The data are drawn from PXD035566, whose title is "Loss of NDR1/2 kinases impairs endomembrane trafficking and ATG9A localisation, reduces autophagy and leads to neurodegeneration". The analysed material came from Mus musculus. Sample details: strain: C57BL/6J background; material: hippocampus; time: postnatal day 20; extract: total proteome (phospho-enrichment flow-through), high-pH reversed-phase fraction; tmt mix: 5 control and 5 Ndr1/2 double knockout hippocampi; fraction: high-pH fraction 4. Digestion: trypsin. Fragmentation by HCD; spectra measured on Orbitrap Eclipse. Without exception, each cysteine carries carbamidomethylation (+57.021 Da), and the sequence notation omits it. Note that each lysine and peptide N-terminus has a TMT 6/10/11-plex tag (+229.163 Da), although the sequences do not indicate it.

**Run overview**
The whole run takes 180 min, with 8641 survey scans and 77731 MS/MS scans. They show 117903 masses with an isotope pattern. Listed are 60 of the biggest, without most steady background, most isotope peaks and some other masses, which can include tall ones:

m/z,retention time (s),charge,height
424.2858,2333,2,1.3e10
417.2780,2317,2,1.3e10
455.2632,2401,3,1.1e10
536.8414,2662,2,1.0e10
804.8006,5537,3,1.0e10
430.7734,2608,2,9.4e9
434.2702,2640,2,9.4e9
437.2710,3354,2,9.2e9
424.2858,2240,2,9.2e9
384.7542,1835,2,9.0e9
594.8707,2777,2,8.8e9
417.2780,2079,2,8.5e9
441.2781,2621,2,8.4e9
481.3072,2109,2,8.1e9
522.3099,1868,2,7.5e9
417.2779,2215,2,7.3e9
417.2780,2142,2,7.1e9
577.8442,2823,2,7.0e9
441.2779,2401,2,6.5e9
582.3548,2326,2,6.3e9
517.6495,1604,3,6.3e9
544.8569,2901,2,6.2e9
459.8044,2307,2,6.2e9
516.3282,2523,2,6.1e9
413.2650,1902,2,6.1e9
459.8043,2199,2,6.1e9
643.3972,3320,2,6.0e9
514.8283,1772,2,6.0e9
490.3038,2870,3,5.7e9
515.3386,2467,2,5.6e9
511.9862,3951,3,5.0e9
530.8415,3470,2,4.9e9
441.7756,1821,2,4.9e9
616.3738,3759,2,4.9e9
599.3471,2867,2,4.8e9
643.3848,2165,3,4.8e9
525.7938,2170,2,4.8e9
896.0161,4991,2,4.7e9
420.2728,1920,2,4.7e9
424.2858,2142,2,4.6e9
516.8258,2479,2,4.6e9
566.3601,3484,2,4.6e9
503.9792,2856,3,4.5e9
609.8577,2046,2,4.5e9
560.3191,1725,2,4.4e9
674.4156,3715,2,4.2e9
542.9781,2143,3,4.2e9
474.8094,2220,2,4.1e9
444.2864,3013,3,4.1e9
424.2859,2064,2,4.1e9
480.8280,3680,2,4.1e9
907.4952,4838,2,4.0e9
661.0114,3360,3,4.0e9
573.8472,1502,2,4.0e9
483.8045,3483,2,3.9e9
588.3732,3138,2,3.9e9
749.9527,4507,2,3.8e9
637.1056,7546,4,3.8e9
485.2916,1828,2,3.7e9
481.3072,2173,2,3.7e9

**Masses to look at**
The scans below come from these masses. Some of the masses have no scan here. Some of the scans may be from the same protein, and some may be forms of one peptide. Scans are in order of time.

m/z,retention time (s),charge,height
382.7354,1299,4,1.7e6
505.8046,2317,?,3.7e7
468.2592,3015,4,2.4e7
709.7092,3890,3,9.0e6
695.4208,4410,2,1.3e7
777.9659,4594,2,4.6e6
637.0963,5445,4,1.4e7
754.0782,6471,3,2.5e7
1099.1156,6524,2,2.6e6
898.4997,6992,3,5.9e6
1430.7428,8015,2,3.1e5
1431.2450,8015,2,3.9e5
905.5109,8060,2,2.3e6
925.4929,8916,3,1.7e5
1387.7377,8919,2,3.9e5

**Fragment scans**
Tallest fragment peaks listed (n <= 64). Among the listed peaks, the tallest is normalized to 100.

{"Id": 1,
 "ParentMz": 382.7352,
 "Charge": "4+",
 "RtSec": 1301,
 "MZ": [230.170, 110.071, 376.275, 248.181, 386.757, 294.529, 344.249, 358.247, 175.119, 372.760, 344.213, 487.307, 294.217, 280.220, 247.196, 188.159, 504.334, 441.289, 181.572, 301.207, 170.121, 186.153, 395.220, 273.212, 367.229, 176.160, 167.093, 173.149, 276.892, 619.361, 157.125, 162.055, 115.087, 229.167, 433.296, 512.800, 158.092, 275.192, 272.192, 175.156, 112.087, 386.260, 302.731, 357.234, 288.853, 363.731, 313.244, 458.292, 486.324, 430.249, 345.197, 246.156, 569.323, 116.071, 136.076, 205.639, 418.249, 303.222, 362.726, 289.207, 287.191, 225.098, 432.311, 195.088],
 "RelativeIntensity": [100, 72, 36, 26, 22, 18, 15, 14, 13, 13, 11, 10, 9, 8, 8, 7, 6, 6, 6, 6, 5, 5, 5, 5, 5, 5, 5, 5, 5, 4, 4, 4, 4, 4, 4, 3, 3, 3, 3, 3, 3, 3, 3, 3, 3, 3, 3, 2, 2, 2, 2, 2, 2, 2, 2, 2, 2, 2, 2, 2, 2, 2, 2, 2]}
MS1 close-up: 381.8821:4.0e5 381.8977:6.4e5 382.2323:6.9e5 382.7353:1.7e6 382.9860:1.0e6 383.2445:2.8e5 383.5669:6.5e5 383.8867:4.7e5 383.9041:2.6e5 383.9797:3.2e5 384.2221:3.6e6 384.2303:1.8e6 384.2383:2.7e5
Proposed peptide: KQGHDQK
Confidence: 99%
From: Zinc finger protein 706 (Znf706, Q9D115)
Fragment matches:
cleaved tag: 230.170
H immonium: 110.071
y(1): 376.275
b(3)++: 386.757
b(2)++: 358.247
y(2)-NH3: 487.307
b(1)++: 294.217
y(2): 504.334
y(3): 619.361
b(5)++: 512.800
y(2)-H2O: 486.324

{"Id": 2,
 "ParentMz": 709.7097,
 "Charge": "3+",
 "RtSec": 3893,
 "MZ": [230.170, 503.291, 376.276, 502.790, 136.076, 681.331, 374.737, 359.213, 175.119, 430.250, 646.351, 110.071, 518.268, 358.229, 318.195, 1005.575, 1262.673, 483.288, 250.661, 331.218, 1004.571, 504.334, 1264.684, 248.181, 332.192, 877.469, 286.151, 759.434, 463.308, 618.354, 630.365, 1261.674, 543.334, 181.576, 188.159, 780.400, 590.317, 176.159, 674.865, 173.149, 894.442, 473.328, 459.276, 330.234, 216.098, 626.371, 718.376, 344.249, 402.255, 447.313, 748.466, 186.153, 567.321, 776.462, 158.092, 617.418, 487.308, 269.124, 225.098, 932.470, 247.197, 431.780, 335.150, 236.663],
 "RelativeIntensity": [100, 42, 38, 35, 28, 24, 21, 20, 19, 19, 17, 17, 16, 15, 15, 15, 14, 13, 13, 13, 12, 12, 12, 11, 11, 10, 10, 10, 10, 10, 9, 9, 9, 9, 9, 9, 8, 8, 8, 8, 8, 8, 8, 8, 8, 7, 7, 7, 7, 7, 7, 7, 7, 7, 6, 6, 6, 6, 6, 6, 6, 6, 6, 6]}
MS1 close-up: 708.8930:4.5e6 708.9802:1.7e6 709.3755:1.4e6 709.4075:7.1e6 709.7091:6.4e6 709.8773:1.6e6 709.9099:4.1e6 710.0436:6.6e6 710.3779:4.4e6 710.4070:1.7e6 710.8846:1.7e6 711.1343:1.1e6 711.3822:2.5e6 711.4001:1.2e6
Proposed peptide: RNYILDQTNVYGSAQR
Confidence: 99%
From: Heterogeneous nuclear ribonucleoprotein U-like protein 1 (Hnrnpul1, Q8VDM6)
Fragment matches:
cleaved tag: 230.170
b(6)++ iso1: 503.291
b(6)++: 502.790
Y immonium: 136.076
y(6): 681.331
y(1): 175.119
b(3)-NH3: 646.351
y(5): 518.268
b(6) iso1: 1005.575
b(2)-NH3: 483.288
b(2)++: 250.661
b(6): 1004.571
b(3)++: 332.192
y(2)-NH3: 286.151
b(4)-NH3: 759.434
y(7): 780.400
y(8): 894.442
internal-GSA: 216.098
a(4): 748.466
b(4): 776.462
y(1)-NH3: 158.092
Looks chimeric with: QTMQVDEHARPQTTLEQLQK, charge 4, m/z 710.63; its peaks: y(1) 376.276, b(2) 459.276, y(2) 504.334, b(3) 590.317, y(3) 617.418, b(4) 718.376, b(6) 932.470

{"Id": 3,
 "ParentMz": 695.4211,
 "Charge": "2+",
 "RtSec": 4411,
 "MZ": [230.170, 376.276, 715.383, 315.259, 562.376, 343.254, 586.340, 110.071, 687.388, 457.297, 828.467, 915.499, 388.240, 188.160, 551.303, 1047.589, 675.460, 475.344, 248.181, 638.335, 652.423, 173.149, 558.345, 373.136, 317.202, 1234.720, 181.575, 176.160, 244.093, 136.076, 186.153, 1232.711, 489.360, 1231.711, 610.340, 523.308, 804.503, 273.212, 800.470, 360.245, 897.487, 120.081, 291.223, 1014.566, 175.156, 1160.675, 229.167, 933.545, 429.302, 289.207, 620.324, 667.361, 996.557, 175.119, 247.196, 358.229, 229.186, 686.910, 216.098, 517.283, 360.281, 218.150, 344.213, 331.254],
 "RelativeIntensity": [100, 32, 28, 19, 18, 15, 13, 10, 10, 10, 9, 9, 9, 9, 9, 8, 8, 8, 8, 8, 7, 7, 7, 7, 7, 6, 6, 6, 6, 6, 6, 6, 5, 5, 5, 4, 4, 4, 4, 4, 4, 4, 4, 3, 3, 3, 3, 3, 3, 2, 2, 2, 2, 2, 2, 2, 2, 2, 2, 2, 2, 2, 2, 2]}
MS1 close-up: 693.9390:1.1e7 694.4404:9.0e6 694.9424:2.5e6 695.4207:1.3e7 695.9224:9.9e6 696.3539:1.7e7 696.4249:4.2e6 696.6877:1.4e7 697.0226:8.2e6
Proposed peptide: INEEISVK
Confidence: 99%
From: Heterogeneous nuclear ribonucleoprotein U-like protein 1 (Hnrnpul1, Q8VDM6)
Fragment matches:
cleaved tag: 230.170
y(1): 376.276
b(4): 715.383
a(1): 315.259
y(3): 562.376
b(1): 343.254
b(3): 586.340
a(4): 687.388
b(2): 457.297
b(5): 828.467
b(6): 915.499
y(7): 1047.589
y(4): 675.460
y(2): 475.344
a(3): 558.345
internal-NEE: 373.136
internal-NE: 244.093
y(5): 804.503
a(5): 800.470
b(6)-H2O: 897.487
b(7): 1014.566
y(6): 933.545
a(2): 429.302
b(7)-H2O: 996.557
precursor-NH3++: 686.910
internal-NE-CO: 216.098

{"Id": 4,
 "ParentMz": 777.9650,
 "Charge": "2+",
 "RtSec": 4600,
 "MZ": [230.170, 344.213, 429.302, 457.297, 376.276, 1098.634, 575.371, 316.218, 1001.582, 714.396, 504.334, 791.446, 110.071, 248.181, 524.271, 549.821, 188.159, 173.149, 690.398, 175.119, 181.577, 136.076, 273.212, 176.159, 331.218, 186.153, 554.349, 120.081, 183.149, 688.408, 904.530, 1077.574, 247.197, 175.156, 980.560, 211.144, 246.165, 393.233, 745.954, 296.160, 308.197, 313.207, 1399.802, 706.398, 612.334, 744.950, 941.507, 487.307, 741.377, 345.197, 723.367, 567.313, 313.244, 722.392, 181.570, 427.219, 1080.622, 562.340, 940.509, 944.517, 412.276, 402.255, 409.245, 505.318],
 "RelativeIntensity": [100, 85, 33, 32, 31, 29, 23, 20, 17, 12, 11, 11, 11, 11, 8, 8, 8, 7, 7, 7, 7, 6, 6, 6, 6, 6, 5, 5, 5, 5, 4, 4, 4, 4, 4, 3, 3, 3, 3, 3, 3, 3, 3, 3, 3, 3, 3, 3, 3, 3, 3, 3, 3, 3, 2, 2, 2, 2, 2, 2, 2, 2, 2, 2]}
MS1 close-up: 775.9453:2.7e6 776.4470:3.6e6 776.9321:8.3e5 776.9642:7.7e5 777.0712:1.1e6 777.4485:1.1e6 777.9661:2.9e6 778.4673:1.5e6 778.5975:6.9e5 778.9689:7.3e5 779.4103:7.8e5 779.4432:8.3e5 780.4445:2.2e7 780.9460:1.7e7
Proposed peptide: NLPPLTDAQK
Confidence: 99%
From: COP9 signalosome complex subunit 7a (Cops7a, Q9CZ04)
Fragment matches:
cleaved tag: 230.170
b(1): 344.213
a(2): 429.302
b(2): 457.297
y(1): 376.276
y(8): 1098.634
y(3): 575.371
a(1): 316.218
y(7): 1001.582
y(2): 504.334
y(5): 791.446
internal-PPLTD: 524.271
y(8)++: 549.821
y(4): 690.398
b(3): 554.349
internal-LP-CO: 183.149
y(6): 904.530
b(7): 980.560
internal-LP: 211.144
internal-LPP: 308.197
y(2)-NH3: 487.307
internal-PLTD: 427.219
y(8)-H2O: 1080.622
internal-PPLT: 409.245

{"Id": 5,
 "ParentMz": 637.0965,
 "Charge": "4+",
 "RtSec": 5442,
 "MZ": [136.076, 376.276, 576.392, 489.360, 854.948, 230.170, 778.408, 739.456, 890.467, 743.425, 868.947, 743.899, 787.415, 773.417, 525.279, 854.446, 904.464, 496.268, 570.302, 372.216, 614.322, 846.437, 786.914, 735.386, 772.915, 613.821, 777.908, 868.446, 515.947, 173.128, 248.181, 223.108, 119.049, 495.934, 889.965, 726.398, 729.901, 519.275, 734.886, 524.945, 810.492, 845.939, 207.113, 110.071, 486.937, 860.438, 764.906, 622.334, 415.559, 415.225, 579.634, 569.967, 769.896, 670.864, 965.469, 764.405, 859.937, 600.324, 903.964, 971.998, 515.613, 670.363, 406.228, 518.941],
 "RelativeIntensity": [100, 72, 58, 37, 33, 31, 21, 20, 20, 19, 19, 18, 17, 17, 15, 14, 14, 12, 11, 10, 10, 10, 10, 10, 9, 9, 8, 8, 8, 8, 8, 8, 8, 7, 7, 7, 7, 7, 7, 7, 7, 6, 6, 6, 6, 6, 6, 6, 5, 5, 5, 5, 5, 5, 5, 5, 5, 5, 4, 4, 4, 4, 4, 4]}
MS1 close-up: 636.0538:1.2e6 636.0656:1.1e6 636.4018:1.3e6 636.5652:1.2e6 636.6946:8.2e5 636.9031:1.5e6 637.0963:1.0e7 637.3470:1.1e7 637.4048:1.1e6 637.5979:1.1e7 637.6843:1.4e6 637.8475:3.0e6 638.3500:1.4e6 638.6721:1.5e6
Proposed peptide: ERIDTRNELESYAYSLK
Confidence: 99%
From: Endoplasmic reticulum chaperone BiP (Hspa5, P20029)
Fragment matches:
Y immonium: 136.076
y(1): 376.276
y(3): 576.392
y(2): 489.360
cleaved tag: 230.170
b(11)-NH3++: 778.408
y(4): 739.456
b(4): 743.425
b(11)++ iso1: 787.415
b(10)+++ iso1: 496.268
b(4)++: 372.216
b(8)-NH3++ iso1: 614.322
b(11)++: 786.914
b(10)-NH3++ iso1: 735.386
b(8)-NH3++: 613.821
b(11)-H2O++: 777.908
b(12)++: 868.446
b(10)+++: 495.934
b(4)-NH3: 726.398
b(10)-NH3++: 734.886
b(11)+++: 524.945
y(5): 810.492
b(12)-NH3++ iso1: 860.438
y(11)-H2O++ iso1: 764.906
b(8)++: 622.334
b(8)+++ iso1: 415.559
b(8)+++: 415.225
b(9)-NH3++ iso1: 670.864
y(11)-H2O++: 764.405
b(12)-NH3++: 859.937
b(13)++: 903.964
b(9)-NH3++: 670.363

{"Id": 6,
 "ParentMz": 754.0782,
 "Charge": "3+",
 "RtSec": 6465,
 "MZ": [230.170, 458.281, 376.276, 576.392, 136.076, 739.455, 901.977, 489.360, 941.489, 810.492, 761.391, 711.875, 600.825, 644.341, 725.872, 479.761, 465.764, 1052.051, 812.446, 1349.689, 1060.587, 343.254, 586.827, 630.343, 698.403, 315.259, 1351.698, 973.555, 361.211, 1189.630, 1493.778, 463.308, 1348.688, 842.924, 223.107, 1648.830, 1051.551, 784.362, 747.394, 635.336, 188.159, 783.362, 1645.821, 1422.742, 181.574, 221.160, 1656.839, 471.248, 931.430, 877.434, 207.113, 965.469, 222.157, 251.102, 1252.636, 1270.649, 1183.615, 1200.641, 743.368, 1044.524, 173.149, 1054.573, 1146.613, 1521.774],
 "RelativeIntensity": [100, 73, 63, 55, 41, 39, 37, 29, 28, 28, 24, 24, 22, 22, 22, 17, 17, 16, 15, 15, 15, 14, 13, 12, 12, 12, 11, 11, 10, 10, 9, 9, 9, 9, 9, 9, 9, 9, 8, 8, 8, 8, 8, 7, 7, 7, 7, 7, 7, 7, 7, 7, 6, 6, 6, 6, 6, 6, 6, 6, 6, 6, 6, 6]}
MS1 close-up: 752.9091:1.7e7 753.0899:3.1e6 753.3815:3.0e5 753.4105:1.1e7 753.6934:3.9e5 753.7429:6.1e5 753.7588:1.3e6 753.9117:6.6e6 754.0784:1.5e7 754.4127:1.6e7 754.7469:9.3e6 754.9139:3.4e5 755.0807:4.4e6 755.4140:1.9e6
Compared with scan 5, this peptide measures about 285.14 Da lighter. Shared peaks include that scan's y(1), y(2), y(3), y(4) and y(5). Moved by the same mass, divided by the ion's charge: that scan's b(4) to 458.281 (b(2) here), b(8)++ to 479.761 (b(6)++ here), b(11)++ to 644.341 (b(9)++ here), b(12)++ to 725.872 (b(10)++ here), b(13)++ to 761.391 (b(11)++ here).
Proposed peptide: IDTRNELESYAYSLK
Confidence: 99%
From: Endoplasmic reticulum chaperone BiP (Hspa5, P20029)
Fragment matches:
cleaved tag: 230.170
b(2): 458.281
y(1): 376.276
y(3): 576.392
Y immonium: 136.076
y(4): 739.455
y(13)++: 901.977
y(2): 489.360
b(6)-NH3: 941.489
y(5): 810.492
b(11)++: 761.391
b(8)++: 600.825
b(9)++: 644.341
b(10)++: 725.872
b(6)++: 479.761
b(5)-NH3: 812.446
y(7): 1060.587
b(1): 343.254
b(4)-NH3: 698.403
a(1): 315.259
y(6): 973.555
y(8): 1189.630
a(11): 1493.778
b(12)++: 842.924
internal-SY-CO: 223.107
b(9)-H2O++: 635.336
b(6)-NH3++: 471.248
b(13)-H2O++: 877.434
internal-SY: 251.102
b(9)-NH3: 1270.649
b(8)-NH3: 1183.615
b(8): 1200.641
b(7)-NH3: 1054.573
b(11): 1521.774

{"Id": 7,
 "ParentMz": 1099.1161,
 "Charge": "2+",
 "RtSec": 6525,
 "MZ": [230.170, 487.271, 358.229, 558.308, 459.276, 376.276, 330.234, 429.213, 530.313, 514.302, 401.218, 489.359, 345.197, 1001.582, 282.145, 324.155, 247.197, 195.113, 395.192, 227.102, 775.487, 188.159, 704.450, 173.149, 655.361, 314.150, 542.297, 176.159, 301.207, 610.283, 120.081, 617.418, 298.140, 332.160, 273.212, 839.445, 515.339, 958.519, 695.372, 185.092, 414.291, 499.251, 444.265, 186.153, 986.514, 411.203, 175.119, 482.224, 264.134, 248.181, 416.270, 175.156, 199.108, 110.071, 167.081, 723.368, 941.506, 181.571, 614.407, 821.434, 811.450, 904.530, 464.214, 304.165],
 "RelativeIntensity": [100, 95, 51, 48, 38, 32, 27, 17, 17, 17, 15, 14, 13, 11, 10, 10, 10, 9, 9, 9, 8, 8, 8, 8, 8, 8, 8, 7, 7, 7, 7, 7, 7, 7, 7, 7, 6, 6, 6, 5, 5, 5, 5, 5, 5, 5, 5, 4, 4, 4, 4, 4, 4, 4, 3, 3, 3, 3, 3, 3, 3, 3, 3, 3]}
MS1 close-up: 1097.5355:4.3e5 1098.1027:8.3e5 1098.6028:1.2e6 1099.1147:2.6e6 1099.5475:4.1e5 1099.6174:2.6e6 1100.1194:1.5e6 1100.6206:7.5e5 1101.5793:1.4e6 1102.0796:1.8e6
Proposed peptide: QEAPPSFLPPEASQLK
Confidence: 99%
From: Heterogeneous nuclear ribonucleoprotein U-like protein 1 (Hnrnpul1, Q8VDM6)
Fragment matches:
cleaved tag: 230.170
b(2): 487.271
b(1): 358.229
b(3): 558.308
a(2): 459.276
y(1): 376.276
a(1): 330.234
internal-PPSF: 429.213
a(3): 530.313
y(2): 489.359
y(7): 1001.582
internal-PPS: 282.145
internal-PPE: 324.155
internal-PP: 195.113
internal-EAPP: 395.192
internal-PE: 227.102
y(5): 775.487
y(4): 704.450
b(4): 655.361
internal-PSF-H2O: 314.150
internal-PPSFL: 542.297
internal-PPEASQ: 610.283
F immonium: 120.081
y(3): 617.418
internal-EAP: 298.140
internal-PSF: 332.160
b(6): 839.445
a(7): 958.519
internal-PS: 185.092
b(7): 986.514
internal-PPEAS: 482.224
internal-PPS-H2O: 264.134
internal-PE-CO: 199.108
internal-PS-H2O: 167.081
b(6)-H2O: 821.434
a(6): 811.450
y(6): 904.530

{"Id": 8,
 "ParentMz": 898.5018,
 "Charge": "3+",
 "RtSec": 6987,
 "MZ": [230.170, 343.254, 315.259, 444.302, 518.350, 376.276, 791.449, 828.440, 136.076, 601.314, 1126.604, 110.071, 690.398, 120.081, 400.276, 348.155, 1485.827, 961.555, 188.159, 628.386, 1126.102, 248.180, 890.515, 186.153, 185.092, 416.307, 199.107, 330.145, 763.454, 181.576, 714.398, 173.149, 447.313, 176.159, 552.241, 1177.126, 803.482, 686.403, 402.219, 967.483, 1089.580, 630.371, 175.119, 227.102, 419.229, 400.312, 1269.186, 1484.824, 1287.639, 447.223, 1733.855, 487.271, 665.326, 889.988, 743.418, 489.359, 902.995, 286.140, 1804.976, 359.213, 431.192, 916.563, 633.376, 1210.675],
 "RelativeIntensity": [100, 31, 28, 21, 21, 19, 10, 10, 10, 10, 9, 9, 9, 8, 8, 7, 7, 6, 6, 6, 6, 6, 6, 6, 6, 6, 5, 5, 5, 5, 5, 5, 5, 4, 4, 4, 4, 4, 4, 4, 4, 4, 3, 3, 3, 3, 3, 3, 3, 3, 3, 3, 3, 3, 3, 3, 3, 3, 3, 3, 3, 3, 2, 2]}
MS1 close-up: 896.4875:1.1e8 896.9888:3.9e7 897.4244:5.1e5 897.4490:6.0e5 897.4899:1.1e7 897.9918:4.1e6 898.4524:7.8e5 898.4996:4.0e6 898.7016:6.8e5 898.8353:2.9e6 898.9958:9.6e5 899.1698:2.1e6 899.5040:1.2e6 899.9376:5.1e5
Proposed peptide: ITPSYVAFTPEGERLIGDAAK
Confidence: 99%
From: Endoplasmic reticulum chaperone BiP (Hspa5, P20029)
Fragment matches:
cleaved tag: 230.170
b(1): 343.254
a(1): 315.259
b(2): 444.302
y(3): 518.350
y(1): 376.276
b(5): 791.449
Y immonium: 136.076
y(5): 690.398
F immonium: 120.081
internal-PSY: 348.155
b(7): 961.555
b(4): 628.386
b(6): 890.515
a(2): 416.307
internal-PSY-H2O: 330.145
a(5): 763.454
y(2): 447.313
y(6): 803.482
internal-VAFT: 419.229
y(12): 1484.824
internal-PSYV: 447.223
internal-PSYVAF: 665.326
internal-TPS: 286.140
y(7): 916.563
y(4): 633.376

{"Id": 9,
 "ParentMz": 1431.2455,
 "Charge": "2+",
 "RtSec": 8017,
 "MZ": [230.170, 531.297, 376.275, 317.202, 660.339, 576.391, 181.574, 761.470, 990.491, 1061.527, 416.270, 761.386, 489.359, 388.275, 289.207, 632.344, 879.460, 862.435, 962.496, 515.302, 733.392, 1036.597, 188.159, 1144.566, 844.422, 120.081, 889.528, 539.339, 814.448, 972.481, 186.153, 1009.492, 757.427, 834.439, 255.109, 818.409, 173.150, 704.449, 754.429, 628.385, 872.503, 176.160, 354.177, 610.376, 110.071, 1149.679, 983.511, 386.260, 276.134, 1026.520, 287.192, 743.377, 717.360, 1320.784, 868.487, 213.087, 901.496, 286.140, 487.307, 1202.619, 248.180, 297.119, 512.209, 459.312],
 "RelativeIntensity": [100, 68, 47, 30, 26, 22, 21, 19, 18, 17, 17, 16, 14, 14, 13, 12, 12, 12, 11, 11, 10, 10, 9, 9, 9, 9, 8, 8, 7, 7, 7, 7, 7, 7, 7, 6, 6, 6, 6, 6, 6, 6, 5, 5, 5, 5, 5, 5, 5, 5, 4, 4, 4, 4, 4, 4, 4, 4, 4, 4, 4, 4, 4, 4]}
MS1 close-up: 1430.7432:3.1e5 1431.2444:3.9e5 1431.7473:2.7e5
Proposed peptide: SVDETTQAM[Oxidation]AFDGIIFQGQSLK selected as M+1
Confidence: 99%
From: Splicing factor U2AF 65 kDa subunit (U2af2, P26369)
Fragment matches:
cleaved tag: 230.170
b(3): 531.297
y(1): 376.275
b(1): 317.202
b(4): 660.339
y(3): 576.391
y(5): 761.470
b(7): 990.491
b(8): 1061.527
b(2): 416.270
b(5): 761.386
y(2): 489.359
a(2): 388.275
a(1): 289.207
a(4): 632.344
b(6): 862.435
a(7): 962.496
a(5): 733.392
y(7): 1036.597
b(9)-CH4SO: 1144.566
b(6)-H2O: 844.422
F immonium: 120.081
y(6): 889.528
b(7)-H2O: 972.481
a(6): 834.439
y(4): 704.449
y(6)-NH3: 872.503
y(8): 1149.679
internal-FQ: 276.134
b(5)-H2O: 743.377
internal-DGI: 286.140

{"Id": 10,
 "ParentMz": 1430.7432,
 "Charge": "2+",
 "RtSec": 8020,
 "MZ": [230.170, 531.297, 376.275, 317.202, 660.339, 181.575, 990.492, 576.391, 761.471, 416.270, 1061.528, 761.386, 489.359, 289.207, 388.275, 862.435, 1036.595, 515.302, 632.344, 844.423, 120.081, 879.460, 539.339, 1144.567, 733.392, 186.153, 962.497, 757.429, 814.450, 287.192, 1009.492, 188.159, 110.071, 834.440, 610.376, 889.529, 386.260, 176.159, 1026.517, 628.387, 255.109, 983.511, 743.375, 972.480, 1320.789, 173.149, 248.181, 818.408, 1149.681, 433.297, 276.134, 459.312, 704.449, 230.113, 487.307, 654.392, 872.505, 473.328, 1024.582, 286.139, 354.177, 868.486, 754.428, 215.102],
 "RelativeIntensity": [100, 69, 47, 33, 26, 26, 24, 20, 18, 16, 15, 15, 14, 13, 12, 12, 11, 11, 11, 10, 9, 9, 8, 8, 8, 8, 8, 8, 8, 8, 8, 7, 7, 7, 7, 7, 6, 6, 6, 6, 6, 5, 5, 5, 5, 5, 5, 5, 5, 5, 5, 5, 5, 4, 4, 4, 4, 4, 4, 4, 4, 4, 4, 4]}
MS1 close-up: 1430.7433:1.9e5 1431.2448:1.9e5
Proposed peptide: SVDETTQAM[Oxidation]AFDGIIFQGQSLK
Confidence: 99%
From: Splicing factor U2AF 65 kDa subunit (U2af2, P26369)
Fragment matches:
cleaved tag: 230.170
b(3): 531.297
y(1): 376.275
b(1): 317.202
b(4): 660.339
b(7): 990.492
y(3): 576.391
y(5): 761.471
b(2): 416.270
b(8): 1061.528
b(5): 761.386
y(2): 489.359
a(1): 289.207
a(2): 388.275
b(6): 862.435
y(7): 1036.595
a(4): 632.344
b(6)-H2O: 844.423
F immonium: 120.081
b(9)-CH4SO: 1144.567
a(5): 733.392
a(7): 962.497
a(6): 834.440
y(6): 889.529
b(5)-H2O: 743.375
b(7)-H2O: 972.480
y(8): 1149.681
internal-FQ: 276.134
y(4): 704.449
internal-TQ: 230.113
y(6)-NH3: 872.505
internal-DGI: 286.139
internal-VD: 215.102

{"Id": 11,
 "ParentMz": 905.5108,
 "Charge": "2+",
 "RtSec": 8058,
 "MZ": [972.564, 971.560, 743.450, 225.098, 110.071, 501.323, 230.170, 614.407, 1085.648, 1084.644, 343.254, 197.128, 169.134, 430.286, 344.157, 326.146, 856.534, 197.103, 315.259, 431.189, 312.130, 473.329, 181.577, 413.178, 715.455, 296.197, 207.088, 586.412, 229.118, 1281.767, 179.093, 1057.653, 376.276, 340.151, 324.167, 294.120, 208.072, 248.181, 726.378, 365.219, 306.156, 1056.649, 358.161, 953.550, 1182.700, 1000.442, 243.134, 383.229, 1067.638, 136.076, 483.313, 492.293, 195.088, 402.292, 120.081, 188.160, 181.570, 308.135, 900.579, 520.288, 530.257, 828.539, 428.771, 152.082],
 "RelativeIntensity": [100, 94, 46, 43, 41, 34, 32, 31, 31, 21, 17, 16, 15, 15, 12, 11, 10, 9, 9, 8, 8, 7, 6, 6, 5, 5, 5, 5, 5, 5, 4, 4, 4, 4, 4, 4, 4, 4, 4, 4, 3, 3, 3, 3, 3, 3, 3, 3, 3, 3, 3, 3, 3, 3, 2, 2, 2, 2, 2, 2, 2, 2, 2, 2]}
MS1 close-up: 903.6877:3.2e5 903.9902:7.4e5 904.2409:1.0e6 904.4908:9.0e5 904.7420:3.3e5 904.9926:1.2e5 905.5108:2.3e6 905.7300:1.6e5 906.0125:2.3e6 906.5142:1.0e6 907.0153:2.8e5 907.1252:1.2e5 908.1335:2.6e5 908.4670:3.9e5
Proposed peptide: LSAIEIDIPVVSHST
Confidence: 99%
From: Claudin-12 (Cldn12, Q9ET43)
Fragment matches:
b(7) iso1: 972.564
b(7): 971.560
b(5): 743.450
internal-SH: 225.098
H immonium: 110.071
b(3): 501.323
cleaved tag: 230.170
b(4): 614.407
b(8): 1084.644
b(1): 343.254
internal-PV: 197.128
internal-PV-CO: 169.134
b(2): 430.286
y(3): 344.157
y(3)-H2O: 326.146
b(6): 856.534
internal-SH-CO: 197.103
a(1): 315.259
y(4): 431.189
internal-SHS: 312.130
a(3): 473.329
y(4)-H2O: 413.178
a(5): 715.455
internal-PVV: 296.197
internal-SH-H2O: 207.088
a(4): 586.412
internal-ID: 229.118
a(8) iso1: 1057.653
internal-EID-H2O: 340.151
internal-VSH: 324.167
internal-SHS-H2O: 294.120
y(7): 726.378
internal-VSH-H2O: 306.156
a(8): 1056.649
internal-EID: 358.161
b(7)-H2O: 953.550
internal-IE: 243.134
internal-PVVS: 383.229
b(3)-H2O: 483.313
a(2): 402.292
internal-PVVSH: 520.288
y(5): 530.257
a(6): 828.539

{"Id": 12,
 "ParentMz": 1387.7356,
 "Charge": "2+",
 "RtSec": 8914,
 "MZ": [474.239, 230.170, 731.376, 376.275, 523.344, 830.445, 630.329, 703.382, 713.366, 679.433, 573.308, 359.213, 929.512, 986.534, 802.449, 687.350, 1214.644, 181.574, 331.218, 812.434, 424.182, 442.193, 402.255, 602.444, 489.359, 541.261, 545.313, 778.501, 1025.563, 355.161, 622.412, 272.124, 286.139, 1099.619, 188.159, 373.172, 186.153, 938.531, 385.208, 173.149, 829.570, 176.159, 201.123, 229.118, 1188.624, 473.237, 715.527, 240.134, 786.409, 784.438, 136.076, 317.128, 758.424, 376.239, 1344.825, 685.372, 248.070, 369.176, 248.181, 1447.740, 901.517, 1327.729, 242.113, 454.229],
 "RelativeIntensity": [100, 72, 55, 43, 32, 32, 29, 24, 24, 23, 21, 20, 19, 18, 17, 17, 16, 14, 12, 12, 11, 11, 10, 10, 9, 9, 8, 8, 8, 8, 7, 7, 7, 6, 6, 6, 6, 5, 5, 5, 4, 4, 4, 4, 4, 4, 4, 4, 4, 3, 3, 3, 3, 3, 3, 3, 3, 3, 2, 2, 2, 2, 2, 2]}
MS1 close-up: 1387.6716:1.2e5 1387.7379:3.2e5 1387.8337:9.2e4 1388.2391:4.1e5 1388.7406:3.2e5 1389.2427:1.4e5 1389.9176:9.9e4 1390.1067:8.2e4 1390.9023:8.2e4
Proposed peptide: EDVGTVVGIDLGTTYSCVGVFK
Confidence: 99%
From: Endoplasmic reticulum chaperone BiP (Hspa5, P20029)
Fragment matches:
b(2): 474.239
cleaved tag: 230.170
b(5): 731.376
y(1): 376.275
y(2): 523.344
b(6): 830.445
b(4): 630.329
a(5): 703.382
b(5)-H2O: 713.366
y(4): 679.433
b(3): 573.308
b(1): 359.213
b(7): 929.512
b(8): 986.534
a(6): 802.449
b(10): 1214.644
a(1): 331.218
b(6)-H2O: 812.434
a(3): 545.313
y(5): 778.501
y(7): 1025.563
y(3): 622.412
internal-DVG: 272.124
internal-GID: 286.139
b(9): 1099.619
internal-DVGT: 373.172
y(6): 938.531
internal-VGID: 385.208
internal-TV: 201.123
internal-ID: 229.118
y(8): 1188.624
Y immonium: 136.076
internal-CVG: 317.128
internal-SC: 248.070
y(11): 1447.740
a(7): 901.517
b(11): 1327.729

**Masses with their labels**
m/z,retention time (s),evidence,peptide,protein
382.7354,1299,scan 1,KQGHDQK,Znf706
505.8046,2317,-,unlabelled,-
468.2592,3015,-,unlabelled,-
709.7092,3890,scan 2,RNYILDQTNVYGSAQR,Hnrnpul1
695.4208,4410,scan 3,INEEISVK,Hnrnpul1
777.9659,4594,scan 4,NLPPLTDAQK,Cops7a
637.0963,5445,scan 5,ERIDTRNELESYAYSLK,Hspa5
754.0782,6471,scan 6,IDTRNELESYAYSLK,Hspa5
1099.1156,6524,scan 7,QEAPPSFLPPEASQLK,Hnrnpul1
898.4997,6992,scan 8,ITPSYVAFTPEGERLIGDAAK,Hspa5
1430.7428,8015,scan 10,SVDETTQAM[Oxidation]AFDGIIFQGQSLK,U2af2
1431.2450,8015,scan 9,SVDETTQAM[Oxidation]AFDGIIFQGQSLK selected as M+1,U2af2
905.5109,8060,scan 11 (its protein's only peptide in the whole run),LSAIEIDIPVVSHST,Cldn12 (rests on one peptide)
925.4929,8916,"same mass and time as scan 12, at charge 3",EDVGTVVGIDLGTTYSCVGVFK,Hspa5
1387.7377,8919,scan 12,EDVGTVVGIDLGTTYSCVGVFK,Hspa5

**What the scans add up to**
- Scans 2, 3 and 7: 3 peptides of Heterogeneous nuclear ribonucleoprotein U-like protein 1 (Hnrnpul1, Q8VDM6). These scans cover residues 148-163, 264-271 and 501-516 of its 859 residues.
- Scans 5, 6, 8 and 12: 4 peptides of Endoplasmic reticulum chaperone BiP (Hspa5, P20029). These scans cover residues 26-47, 62-82 and 558-574 of its 655 residues.